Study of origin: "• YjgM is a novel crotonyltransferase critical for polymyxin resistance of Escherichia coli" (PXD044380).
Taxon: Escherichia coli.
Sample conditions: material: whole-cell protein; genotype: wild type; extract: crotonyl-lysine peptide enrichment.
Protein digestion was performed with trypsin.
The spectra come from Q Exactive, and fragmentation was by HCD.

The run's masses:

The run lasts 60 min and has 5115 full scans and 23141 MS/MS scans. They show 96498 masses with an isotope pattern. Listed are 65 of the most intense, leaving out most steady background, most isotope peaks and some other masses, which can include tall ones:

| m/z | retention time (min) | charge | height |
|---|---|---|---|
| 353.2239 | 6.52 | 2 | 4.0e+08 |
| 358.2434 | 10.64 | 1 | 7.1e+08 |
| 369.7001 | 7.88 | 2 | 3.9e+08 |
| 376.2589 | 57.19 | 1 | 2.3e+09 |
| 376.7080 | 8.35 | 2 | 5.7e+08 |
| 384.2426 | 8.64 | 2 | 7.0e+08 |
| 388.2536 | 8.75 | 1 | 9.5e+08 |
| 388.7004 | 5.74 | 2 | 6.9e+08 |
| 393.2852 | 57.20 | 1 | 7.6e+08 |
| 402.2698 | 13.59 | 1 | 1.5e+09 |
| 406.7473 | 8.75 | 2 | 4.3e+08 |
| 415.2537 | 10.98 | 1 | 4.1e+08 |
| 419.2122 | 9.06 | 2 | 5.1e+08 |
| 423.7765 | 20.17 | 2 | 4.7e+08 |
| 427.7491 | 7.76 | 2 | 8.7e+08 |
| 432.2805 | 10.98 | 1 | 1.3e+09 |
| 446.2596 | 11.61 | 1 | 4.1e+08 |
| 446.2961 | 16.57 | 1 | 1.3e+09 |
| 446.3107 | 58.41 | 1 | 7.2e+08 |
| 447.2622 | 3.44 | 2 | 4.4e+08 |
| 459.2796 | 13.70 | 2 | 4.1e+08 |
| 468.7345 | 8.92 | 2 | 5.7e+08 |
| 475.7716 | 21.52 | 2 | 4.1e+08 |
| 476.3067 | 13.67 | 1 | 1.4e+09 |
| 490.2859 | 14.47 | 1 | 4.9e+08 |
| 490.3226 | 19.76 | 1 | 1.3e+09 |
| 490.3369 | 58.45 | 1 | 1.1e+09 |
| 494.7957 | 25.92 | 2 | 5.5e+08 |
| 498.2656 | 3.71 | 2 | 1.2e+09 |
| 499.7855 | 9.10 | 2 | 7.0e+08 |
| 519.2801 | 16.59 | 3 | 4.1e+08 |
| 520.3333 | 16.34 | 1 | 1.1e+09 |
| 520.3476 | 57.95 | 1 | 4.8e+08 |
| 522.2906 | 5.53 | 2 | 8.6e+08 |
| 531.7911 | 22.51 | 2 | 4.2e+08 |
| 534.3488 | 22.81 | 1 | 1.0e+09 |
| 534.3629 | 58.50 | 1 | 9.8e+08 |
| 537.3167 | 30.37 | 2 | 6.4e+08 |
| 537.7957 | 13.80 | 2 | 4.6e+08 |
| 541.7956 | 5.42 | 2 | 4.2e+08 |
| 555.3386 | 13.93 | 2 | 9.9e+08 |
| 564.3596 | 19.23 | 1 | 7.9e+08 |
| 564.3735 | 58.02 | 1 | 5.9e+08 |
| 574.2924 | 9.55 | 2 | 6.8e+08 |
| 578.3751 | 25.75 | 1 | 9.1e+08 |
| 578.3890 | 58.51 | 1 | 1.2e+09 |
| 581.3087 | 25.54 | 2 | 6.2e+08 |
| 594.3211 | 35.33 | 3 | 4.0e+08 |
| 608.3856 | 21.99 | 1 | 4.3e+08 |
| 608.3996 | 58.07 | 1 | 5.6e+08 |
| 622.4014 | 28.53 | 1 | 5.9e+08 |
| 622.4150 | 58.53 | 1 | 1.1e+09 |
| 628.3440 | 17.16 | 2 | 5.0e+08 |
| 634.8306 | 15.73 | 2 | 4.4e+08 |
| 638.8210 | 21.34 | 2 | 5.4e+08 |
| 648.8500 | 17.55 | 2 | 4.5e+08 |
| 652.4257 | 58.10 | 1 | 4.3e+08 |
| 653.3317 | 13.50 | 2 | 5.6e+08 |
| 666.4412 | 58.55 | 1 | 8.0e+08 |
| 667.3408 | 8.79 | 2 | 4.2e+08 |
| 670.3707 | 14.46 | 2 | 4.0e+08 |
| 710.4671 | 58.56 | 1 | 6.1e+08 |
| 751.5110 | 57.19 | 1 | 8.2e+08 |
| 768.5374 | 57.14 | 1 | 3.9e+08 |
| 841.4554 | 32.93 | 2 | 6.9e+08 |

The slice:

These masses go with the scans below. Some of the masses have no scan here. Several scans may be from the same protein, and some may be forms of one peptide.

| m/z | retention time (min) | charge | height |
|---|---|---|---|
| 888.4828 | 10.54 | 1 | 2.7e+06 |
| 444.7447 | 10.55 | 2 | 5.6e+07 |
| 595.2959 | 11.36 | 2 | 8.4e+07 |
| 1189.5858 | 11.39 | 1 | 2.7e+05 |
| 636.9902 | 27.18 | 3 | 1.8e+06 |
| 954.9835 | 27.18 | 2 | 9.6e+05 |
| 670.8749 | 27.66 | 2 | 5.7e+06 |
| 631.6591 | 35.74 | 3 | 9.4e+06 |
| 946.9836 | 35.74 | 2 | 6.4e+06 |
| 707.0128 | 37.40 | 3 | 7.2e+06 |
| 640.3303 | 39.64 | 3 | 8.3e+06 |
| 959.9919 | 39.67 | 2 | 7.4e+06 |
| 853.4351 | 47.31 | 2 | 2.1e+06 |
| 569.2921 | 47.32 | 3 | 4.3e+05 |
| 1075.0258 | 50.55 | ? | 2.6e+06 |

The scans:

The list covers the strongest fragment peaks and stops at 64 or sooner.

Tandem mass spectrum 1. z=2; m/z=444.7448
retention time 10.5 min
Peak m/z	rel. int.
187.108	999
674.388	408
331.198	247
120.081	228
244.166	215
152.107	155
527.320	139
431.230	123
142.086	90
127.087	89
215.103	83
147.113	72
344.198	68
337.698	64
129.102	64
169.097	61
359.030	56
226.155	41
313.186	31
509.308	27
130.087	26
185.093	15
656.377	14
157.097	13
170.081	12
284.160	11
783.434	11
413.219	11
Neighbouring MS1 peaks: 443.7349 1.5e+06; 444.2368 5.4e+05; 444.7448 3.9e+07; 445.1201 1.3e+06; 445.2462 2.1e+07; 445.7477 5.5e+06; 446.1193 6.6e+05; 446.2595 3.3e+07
Marked peaks:
147.113,y1+
244.166,y2+
331.198,y3+
527.320,y4+
674.388,y5+
337.698,y5++
215.103,b2+
129.102,y1-H2O+
130.087,y1-NH3+
226.155,y2-H2O+
313.186,y3-H2O+
509.308,y4-H2O+
656.377,y5-H2O+
187.108,a2+
157.097,SP-CO internal
185.093,SP internal
284.160,K(cr)S internal
344.198,FK(cr) internal
413.219,FK(cr)S-H2O internal
431.230,FK(cr)S internal
120.081,imm F
ID: DVFK(cr)SPK
Chance of being right: 99%
From: Translation initiation factor IF-2 (infB, P0A706)

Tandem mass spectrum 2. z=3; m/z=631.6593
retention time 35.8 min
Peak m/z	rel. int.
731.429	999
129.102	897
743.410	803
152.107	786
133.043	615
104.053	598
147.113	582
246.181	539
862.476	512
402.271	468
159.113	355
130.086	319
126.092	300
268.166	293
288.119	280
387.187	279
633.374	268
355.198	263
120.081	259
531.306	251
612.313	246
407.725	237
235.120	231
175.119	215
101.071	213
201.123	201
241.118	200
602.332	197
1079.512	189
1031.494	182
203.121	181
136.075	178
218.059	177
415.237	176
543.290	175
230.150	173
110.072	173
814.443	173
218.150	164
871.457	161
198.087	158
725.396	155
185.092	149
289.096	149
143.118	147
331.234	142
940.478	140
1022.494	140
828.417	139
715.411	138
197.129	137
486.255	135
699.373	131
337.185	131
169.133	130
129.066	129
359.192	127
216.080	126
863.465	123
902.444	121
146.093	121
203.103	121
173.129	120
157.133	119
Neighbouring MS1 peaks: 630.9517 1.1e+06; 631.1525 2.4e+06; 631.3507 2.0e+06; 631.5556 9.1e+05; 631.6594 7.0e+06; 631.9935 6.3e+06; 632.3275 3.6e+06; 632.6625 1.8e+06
Marked peaks:
147.113,y1+
246.181,y2+
173.129,y3++
402.271,y4+
531.306,y5+
731.429,y7+
862.476,y8+
1022.494,y9+
1079.512,y10+
185.092,b2+
355.198,b3+
743.410,b7+
814.443,b8+
407.725,b8++
871.457,b9+
1031.494,b10+
129.102,y1-H2O+
130.086,y1-NH3+
337.185,b3-H2O+
612.313,b6-H2O+
725.396,b7-H2O+
715.411,a7+
101.071,GA-CO internal
129.066,GA internal
201.123,VT internal
218.059,GC(cam) internal
268.166,PK(ac) internal
288.119,TEG internal
289.096,AGC(cam) internal
387.187,VTEG internal
543.290,PK(ac)FGA internal
104.053,imm M
120.081,imm F
126.092,imm K(ac)-NH3
133.043,imm C(cam)
143.118,imm K(ac)
ID: SPK(ac)FGAIAGC(cam)MVTEGVVK
Chance of being right: 85%
From: Translation initiation factor IF-2 (infB, P0A706)

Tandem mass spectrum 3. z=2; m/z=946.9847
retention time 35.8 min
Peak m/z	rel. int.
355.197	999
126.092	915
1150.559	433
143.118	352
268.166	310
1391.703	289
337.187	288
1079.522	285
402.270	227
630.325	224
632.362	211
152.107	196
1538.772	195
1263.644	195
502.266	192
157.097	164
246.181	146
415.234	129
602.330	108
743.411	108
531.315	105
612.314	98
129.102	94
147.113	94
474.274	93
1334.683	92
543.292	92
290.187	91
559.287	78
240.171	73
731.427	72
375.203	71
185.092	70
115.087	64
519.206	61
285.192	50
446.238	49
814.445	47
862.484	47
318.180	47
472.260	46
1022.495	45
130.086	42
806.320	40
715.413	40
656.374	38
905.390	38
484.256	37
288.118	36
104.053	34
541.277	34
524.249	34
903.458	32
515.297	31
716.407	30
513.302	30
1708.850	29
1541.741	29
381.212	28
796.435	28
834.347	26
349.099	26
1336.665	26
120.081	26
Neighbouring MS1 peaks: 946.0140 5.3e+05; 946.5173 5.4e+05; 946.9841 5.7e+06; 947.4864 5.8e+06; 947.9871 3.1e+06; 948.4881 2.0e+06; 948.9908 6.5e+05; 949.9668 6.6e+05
Same neutral mass as scan 2, in a different charge state and at about the same time. The peaks in common include scan 2's b8+, y1+, y2+, y4+, y5+, y7+, y9+ and y10+.
Marked peaks:
147.113,y1+
246.181,y2+
402.270,y4+
531.315,y5+
632.362,y6+
731.427,y7+
1022.495,y9+
1079.522,y10+
1150.559,y11+
1263.644,y12+
1334.683,y13+
1391.703,y14+
1538.772,y15+
185.092,b2+
355.197,b3+
502.266,b4+
559.287,b5+
630.325,b6+
743.411,b7+
814.445,b8+
129.102,y1-H2O+
130.086,y1-NH3+
513.302,y5-H2O+
337.187,b3-H2O+
484.256,b4-H2O+
541.277,b5-H2O+
612.314,b6-H2O+
796.435,b8-H2O+
157.097,a2+
474.274,a4+
602.330,a6+
715.413,a7+
240.171,PK(ac)-CO internal
268.166,PK(ac) internal
288.118,TEG internal
290.187,K(ac)F-CO internal
318.180,K(ac)F internal
349.099,GC(cam)M internal
375.203,K(ac)FG internal
415.234,PK(ac)F internal
446.238,K(ac)FGA internal
543.292,PK(ac)FGA internal
656.374,PK(ac)FGAI internal
104.053,imm M
120.081,imm F
126.092,imm K(ac)-NH3
143.118,imm K(ac)
ID: SPK(ac)FGAIAGC(cam)MVTEGVVK
Chance of being right: 90%
From: Translation initiation factor IF-2 (infB, P0A706)

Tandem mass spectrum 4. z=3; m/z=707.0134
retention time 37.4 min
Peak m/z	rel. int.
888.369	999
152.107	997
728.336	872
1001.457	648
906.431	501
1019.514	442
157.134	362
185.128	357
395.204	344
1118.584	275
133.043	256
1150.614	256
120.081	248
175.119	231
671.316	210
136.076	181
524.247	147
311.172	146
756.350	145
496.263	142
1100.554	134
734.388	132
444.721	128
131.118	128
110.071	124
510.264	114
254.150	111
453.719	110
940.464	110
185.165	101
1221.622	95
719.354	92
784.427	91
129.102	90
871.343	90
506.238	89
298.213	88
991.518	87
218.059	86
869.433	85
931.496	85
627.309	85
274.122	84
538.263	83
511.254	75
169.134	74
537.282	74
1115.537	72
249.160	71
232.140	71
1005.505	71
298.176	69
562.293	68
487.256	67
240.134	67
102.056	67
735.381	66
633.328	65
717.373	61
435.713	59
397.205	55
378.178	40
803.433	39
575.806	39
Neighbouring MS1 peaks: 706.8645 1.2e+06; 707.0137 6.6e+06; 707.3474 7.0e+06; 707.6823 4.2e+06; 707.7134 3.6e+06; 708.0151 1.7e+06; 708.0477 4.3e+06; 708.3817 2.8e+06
Marked peaks:
175.119,y1+
232.140,y2+
395.204,y3+
524.247,y4+
671.316,y5+
728.336,y6+
888.369,y7+
1001.457,y8+
538.263,b5+
734.388,b6+
906.431,b8+
453.719,b8++
1019.514,b9+
510.264,b9++
1118.584,b10+
378.178,y3-NH3+
506.238,y4-H2O+
871.343,y7-NH3+
102.056,a1+
991.518,a9+
218.059,C(cam)G internal
254.150,K(cr)G internal
274.122,LC(cam) internal
110.071,imm H
120.081,imm F
133.043,imm C(cam)
136.076,imm Y
ID: EGTLHK(cr)GDIVLC(cam)GFEYGR
Chance of being right: 99%
From: Translation initiation factor IF-2 (infB, P0A706)

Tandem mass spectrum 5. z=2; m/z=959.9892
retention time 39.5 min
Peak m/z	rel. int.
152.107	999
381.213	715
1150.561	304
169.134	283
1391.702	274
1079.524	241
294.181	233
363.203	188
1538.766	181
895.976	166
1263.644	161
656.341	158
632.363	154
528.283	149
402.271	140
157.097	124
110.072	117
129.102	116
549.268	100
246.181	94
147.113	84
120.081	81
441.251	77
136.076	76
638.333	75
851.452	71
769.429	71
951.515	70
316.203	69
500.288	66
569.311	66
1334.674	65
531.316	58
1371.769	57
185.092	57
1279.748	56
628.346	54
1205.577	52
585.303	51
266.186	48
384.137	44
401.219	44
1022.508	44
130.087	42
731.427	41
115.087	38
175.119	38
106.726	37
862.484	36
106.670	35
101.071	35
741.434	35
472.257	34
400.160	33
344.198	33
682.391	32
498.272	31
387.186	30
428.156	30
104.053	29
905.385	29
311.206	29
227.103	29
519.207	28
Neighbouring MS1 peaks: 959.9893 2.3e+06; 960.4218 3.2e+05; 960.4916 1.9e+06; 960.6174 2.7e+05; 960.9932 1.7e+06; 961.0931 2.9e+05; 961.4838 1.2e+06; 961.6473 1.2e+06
Relative to scan 2, the neutral mass is about 26.01 Da heavier. Shared peaks include scan 2's b2+, y1+, y2+, y4+, y5+, y7+, y9+ and y10+. Shifted by that mass: that scan's b3+ to 381.213, b7+ to 769.429.
Marked peaks:
147.113,y1+
246.181,y2+
402.271,y4+
531.316,y5+
632.363,y6+
731.427,y7+
1022.508,y9+
1079.524,y10+
1150.561,y11+
1263.644,y12+
1334.674,y13+
1391.702,y14+
1538.766,y15+
185.092,b2+
381.213,b3+
528.283,b4+
585.303,b5+
656.341,b6+
769.429,b7+
129.102,y1-H2O+
130.087,y1-NH3+
363.203,b3-H2O+
638.333,b6-H2O+
157.097,a2+
500.288,a4+
628.346,a6+
741.434,a7+
266.186,PK(cr)-CO internal
294.181,PK(cr) internal
316.203,K(cr)F-CO internal
344.198,K(cr)F internal
387.186,VTEG internal
401.219,K(cr)FG internal
441.251,PK(cr)F internal
472.257,K(cr)FGA internal
498.272,PK(cr)FG internal
569.311,PK(cr)FGA internal
682.391,PK(cr)FGAI internal
104.053,imm M
120.081,imm F
ID: SPK(cr)FGAIAGC(cam)MVTEGVVK
Chance of being right: 99%
From: Translation initiation factor IF-2 (infB, P0A706)

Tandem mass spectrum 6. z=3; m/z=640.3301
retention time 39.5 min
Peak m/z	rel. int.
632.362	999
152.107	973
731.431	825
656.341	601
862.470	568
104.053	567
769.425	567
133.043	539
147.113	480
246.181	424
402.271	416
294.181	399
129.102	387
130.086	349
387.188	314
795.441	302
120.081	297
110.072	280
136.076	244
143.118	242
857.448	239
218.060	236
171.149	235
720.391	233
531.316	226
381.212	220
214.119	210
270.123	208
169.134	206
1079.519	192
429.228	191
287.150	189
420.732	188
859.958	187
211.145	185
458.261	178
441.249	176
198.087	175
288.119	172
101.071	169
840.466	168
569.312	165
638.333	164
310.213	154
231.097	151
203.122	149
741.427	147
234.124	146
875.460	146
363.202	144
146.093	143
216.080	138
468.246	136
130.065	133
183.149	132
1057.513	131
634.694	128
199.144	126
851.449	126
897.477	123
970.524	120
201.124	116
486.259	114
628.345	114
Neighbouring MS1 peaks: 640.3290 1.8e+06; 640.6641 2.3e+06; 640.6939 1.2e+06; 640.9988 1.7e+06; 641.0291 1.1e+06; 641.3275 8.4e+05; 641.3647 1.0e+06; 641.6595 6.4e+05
The same neutral mass as scan 5, at another charge and at about the same time. The peaks in common include that scan's b7+, y1+, y2+, y4+, y5+, y6+, y7+ and y10+.
Marked peaks:
147.113,y1+
246.181,y2+
402.271,y4+
531.316,y5+
632.362,y6+
731.431,y7+
862.470,y8+
1079.519,y10+
381.212,b3+
656.341,b6+
769.425,b7+
840.466,b8+
420.732,b8++
897.477,b9+
1057.513,b10+
129.102,y1-H2O+
130.086,y1-NH3+
363.202,b3-H2O+
638.333,b6-H2O+
628.345,a6+
741.427,a7+
171.149,VV-CO internal
199.144,VV internal
201.124,VT internal
218.060,GC(cam) internal
231.097,TE internal
288.119,TEG internal
294.181,PK(cr) internal
387.188,VTEG internal
441.249,PK(cr)F internal
569.312,PK(cr)FGA internal
104.053,imm M
120.081,imm F
133.043,imm C(cam)
ID: SPK(cr)FGAIAGC(cam)MVTEGVVK
Chance of being right: 99%
From: Translation initiation factor IF-2 (infB, P0A706)

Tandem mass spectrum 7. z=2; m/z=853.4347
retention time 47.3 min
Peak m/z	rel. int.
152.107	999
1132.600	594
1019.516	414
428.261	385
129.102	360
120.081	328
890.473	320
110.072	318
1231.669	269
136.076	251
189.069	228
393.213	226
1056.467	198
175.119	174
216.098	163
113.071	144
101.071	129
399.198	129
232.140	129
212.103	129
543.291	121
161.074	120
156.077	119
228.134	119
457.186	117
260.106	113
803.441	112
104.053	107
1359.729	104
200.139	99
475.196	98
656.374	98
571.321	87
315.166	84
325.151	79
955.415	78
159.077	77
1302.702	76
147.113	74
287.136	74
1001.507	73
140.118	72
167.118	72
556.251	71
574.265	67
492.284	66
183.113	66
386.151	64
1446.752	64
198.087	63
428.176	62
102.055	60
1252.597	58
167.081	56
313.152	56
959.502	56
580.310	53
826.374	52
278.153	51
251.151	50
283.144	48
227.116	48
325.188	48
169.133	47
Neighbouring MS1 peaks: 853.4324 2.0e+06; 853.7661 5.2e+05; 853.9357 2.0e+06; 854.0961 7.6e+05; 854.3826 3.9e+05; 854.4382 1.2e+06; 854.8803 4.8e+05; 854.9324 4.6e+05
Marked peaks:
175.119,y1+
232.140,y2+
428.261,y3+
543.291,y4+
656.374,y5+
803.441,y6+
890.473,y7+
1019.516,y8+
1132.600,y9+
1231.669,y10+
1302.702,y11+
1359.729,y12+
1446.752,y13+
189.069,b2+
260.106,b3+
475.196,b6+
574.265,b7+
1001.507,y8-H2O+
386.151,b5-H2O+
457.186,b6-H2O+
556.251,b7-H2O+
161.074,a2+
159.077,AS internal
198.087,ASG-H2O internal
216.098,ASG internal
228.134,GAV internal
287.136,ASGA internal
315.166,SGAV internal
102.055,imm E
104.053,imm M
120.081,imm F
ID: GMASGAVIESFLDK(cr)GR
Chance of being right: 99%
From: Translation initiation factor IF-2 (infB, P0A706)

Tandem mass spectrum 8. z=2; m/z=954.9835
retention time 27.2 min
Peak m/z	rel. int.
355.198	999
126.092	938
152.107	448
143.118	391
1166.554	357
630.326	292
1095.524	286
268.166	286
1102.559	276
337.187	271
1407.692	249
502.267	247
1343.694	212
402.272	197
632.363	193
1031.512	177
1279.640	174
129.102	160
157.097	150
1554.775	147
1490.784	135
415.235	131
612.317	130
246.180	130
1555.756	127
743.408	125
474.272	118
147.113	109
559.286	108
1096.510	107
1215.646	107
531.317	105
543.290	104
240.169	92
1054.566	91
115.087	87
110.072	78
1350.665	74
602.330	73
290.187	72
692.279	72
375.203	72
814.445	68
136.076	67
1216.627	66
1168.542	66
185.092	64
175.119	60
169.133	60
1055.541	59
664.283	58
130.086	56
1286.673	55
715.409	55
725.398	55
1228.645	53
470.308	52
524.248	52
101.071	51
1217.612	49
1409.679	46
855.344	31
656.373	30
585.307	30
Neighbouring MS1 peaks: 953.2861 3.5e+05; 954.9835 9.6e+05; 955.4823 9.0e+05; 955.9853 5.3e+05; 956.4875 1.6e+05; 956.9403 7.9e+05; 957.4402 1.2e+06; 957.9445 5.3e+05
Compared with scan 2, the neutral mass is about 16.00 Da heavier. Shared peaks include scan 2's b3+, b7+, b8+, b10+, y1+, y2+, y4+ and y5+. Moved by the same mass: scan 2's y10+ to 1095.524.
Marked peaks:
147.113,y1+
246.180,y2+
402.272,y4+
531.317,y5+
632.363,y6+
1095.524,y10+
1166.554,y11+
1279.640,y12+
1350.665,y13+
1407.692,y14+
1554.775,y15+
185.092,b2+
355.198,b3+
502.267,b4+
559.286,b5+
630.326,b6+
743.408,b7+
814.445,b8+
1031.512,b10+
129.102,y1-H2O+
130.086,y1-NH3+
1102.559,y11-CH4SO+
1215.646,y12-CH4SO+
1286.673,y13-CH4SO+
1343.694,y14-CH4SO+
337.187,b3-H2O+
612.317,b6-H2O+
725.398,b7-H2O+
157.097,a2+
474.272,a4+
602.330,a6+
240.169,PK(ac)-CO internal
268.166,PK(ac) internal
375.203,K(ac)FG internal
415.235,PK(ac)F internal
543.290,PK(ac)FGA internal
656.373,PK(ac)FGAI internal
126.092,imm K(ac)-NH3
143.118,imm K(ac)
ID: SPK(ac)FGAIAGC(cam)M(ox)VTEGVVK
Chance of being right: 90%
From: Translation initiation factor IF-2 (infB, P0A706)

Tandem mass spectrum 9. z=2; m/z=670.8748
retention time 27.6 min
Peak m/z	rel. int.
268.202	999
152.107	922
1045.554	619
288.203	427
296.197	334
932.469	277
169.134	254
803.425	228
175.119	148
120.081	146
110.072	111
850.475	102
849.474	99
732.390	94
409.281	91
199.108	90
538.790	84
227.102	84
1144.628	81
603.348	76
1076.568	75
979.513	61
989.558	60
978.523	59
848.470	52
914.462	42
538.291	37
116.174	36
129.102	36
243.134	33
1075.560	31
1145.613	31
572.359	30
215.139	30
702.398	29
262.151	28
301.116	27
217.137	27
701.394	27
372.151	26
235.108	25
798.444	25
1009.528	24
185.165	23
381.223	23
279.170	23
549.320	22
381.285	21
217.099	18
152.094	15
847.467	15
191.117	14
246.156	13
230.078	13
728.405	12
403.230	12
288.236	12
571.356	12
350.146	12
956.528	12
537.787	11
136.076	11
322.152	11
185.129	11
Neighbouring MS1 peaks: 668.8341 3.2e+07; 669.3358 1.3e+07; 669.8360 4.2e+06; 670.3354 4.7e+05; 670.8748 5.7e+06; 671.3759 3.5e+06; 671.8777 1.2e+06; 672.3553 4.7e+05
Marked peaks:
175.119,y1+
288.203,y2+
403.230,y3+
603.348,y5+
732.390,y6+
803.425,y7+
932.469,y8+
1045.554,y9+
1144.628,y10+
296.197,b2+
409.281,b3+
914.462,y8-H2O+
279.170,b2-NH3+
169.134,a1+
268.202,a2+
381.285,a3+
215.139,IE-CO internal
243.134,IE internal
ID: K(cr)VIEAESLDLR
Chance of being right: 99%
From: Translation initiation factor IF-2 (infB, P0A706)

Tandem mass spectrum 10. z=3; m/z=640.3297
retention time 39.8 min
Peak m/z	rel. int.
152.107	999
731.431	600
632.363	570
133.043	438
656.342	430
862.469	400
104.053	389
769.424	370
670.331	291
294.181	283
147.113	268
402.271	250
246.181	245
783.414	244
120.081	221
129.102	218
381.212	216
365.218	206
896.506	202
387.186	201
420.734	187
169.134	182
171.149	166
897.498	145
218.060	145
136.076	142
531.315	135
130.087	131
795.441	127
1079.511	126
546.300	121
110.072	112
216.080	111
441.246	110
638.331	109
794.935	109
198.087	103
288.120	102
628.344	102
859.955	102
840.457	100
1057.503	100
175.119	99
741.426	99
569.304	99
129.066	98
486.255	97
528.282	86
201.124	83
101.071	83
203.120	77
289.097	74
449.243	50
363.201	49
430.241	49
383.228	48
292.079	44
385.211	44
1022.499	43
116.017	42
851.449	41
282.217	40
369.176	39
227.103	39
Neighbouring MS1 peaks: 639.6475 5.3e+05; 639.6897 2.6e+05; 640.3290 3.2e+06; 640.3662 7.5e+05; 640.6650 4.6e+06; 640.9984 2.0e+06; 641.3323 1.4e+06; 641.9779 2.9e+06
The same precursor as scan 6 and at about the same time. The peaks in common include that scan's y1+, y2+, y4+, y5+, y6+, y7+, y8+ and y10+.
Marked peaks:
147.113,y1+
246.181,y2+
402.271,y4+
531.315,y5+
632.363,y6+
731.431,y7+
862.469,y8+
1022.499,y9+
1079.511,y10+
381.212,b3+
528.282,b4+
656.342,b6+
769.424,b7+
385.211,b7++
840.457,b8+
420.734,b8++
449.243,b9++
1057.503,b10+
129.102,y1-H2O+
130.087,y1-NH3+
363.201,b3-H2O+
638.331,b6-H2O+
628.344,a6+
741.426,a7+
101.071,GA-CO internal
129.066,GA internal
201.124,VT internal
218.060,GC(cam) internal
288.120,TEG internal
289.097,AGC(cam) internal
292.079,C(cam)M internal
294.181,PK(cr) internal
387.186,VTEG internal
441.246,PK(cr)F internal
569.304,PK(cr)FGA internal
104.053,imm M
120.081,imm F
133.043,imm C(cam)
ID: SPK(cr)FGAIAGC(cam)MVTEGVVK
Chance of being right: 98%
From: Translation initiation factor IF-2 (infB, P0A706)

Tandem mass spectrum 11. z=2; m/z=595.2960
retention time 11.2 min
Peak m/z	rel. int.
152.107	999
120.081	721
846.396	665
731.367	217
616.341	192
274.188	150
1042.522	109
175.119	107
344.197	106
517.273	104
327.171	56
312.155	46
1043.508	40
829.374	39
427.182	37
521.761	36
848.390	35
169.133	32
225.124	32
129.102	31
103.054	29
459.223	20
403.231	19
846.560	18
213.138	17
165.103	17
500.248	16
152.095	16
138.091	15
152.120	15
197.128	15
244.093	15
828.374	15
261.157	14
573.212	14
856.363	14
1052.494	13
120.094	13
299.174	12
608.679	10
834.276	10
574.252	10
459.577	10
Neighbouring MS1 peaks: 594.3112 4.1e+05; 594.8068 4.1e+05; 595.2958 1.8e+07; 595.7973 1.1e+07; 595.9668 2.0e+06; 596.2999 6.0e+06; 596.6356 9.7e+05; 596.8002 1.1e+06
Marked peaks:
175.119,y1+
274.188,y2+
403.231,y3+
517.273,y4+
616.341,y5+
731.367,y6+
846.396,y7+
1042.522,y8+
521.761,y8++
344.197,b2+
459.223,b3+
574.252,b4+
500.248,y4-NH3+
829.374,y7-NH3+
327.171,b2-NH3+
244.093,NE internal
312.155,K(cr)D internal
427.182,K(cr)DD internal
120.081,imm F
ID: FK(cr)DDVNEVR
Chance of being right: 99%
From: Translation initiation factor IF-2 (infB, P0A706)

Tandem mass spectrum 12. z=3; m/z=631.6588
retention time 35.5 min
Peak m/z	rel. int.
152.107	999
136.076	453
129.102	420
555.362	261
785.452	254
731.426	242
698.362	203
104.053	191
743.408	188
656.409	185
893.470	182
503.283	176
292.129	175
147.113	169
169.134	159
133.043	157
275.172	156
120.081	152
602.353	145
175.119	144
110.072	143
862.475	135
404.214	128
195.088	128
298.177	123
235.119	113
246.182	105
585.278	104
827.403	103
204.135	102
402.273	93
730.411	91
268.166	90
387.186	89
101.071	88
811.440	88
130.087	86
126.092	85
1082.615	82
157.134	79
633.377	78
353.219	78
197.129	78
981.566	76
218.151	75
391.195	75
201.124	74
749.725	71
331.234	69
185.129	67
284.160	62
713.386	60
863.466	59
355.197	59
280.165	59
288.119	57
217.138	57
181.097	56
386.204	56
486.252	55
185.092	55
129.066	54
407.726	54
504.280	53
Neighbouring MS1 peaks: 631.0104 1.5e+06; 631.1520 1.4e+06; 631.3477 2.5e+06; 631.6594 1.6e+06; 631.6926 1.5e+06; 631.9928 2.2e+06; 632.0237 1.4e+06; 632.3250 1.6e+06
The same neutral mass as scan 3, at another charge and at about the same time. Shared peaks include scan 3's b2+, b3+, b7+, y1+, y2+, y4+ and y7+.
Marked peaks:
147.113,y1+
246.182,y2+
402.273,y4+
731.426,y7+
862.475,y8+
185.092,b2+
355.197,b3+
743.408,b7+
407.726,b8++
129.102,y1-H2O+
130.087,y1-NH3+
104.053,imm M
120.081,imm F
126.092,imm K(ac)-NH3
133.043,imm C(cam)
ID: SPK(ac)FGAIAGC(cam)MVTEGVVK
Chance of being right: 85%
From: Translation initiation factor IF-2 (infB, P0A706)

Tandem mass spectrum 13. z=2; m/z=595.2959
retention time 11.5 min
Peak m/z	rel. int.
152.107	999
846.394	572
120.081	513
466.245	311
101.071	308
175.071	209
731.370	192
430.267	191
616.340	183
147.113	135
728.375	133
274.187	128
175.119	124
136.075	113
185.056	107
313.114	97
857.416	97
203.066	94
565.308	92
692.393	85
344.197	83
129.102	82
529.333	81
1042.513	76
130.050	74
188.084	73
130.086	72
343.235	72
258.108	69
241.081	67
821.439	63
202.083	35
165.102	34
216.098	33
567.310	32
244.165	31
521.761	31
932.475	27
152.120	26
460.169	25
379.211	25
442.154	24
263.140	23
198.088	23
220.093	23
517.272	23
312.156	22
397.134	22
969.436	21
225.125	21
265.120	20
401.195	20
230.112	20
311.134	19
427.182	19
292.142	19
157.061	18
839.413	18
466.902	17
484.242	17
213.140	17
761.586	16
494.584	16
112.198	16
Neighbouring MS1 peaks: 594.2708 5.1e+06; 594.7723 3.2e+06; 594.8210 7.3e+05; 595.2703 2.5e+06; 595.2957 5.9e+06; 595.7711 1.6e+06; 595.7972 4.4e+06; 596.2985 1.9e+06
The same precursor as scan 11 and at about the same time. Shared peaks include scan 11's y1+, y2+, y4+, y5+, y6+, y7+, y8+ and y8++.
Marked peaks:
175.119,y1+
274.187,y2+
517.272,y4+
616.340,y5+
731.370,y6+
846.394,y7+
1042.513,y8+
521.761,y8++
344.197,b2+
427.182,K(cr)DD internal
120.081,imm F
ID: FK(cr)DDVNEVR
Chance of being right: 99%
From: Translation initiation factor IF-2 (infB, P0A706)

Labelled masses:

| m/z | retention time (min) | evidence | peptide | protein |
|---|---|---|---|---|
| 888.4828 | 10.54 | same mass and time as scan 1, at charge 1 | DVFK(cr)SPK | infB |
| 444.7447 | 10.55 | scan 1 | DVFK(cr)SPK | infB |
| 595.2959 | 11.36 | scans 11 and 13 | FK(cr)DDVNEVR | infB |
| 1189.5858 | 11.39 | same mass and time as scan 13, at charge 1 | FK(cr)DDVNEVR | infB |
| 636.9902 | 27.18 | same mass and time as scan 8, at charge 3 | SPK(ac)FGAIAGC(cam)M(ox)VTEGVVK | infB |
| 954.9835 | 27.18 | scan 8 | SPK(ac)FGAIAGC(cam)M(ox)VTEGVVK | infB |
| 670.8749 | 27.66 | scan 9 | K(cr)VIEAESLDLR | infB |
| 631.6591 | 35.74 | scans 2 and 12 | SPK(ac)FGAIAGC(cam)MVTEGVVK | infB |
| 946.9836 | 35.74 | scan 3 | SPK(ac)FGAIAGC(cam)MVTEGVVK | infB |
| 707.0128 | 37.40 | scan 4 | EGTLHK(cr)GDIVLC(cam)GFEYGR | infB |
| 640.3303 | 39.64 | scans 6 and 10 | SPK(cr)FGAIAGC(cam)MVTEGVVK | infB |
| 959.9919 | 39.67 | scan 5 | SPK(cr)FGAIAGC(cam)MVTEGVVK | infB |
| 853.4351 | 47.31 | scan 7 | GMASGAVIESFLDK(cr)GR | infB |
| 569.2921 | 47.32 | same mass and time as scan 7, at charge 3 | GMASGAVIESFLDK(cr)GR | infB |
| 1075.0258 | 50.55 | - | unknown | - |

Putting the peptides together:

- Scans 1, 2, 3, 4, 5, 6, 7, 8, 9, 10, 11, 12 and 13: 6 peptides of Translation initiation factor IF-2 (infB, P0A706). These scans cover residues 563-578, 588-605, 756-766, 802-823 and 848-856 of its 890 residues.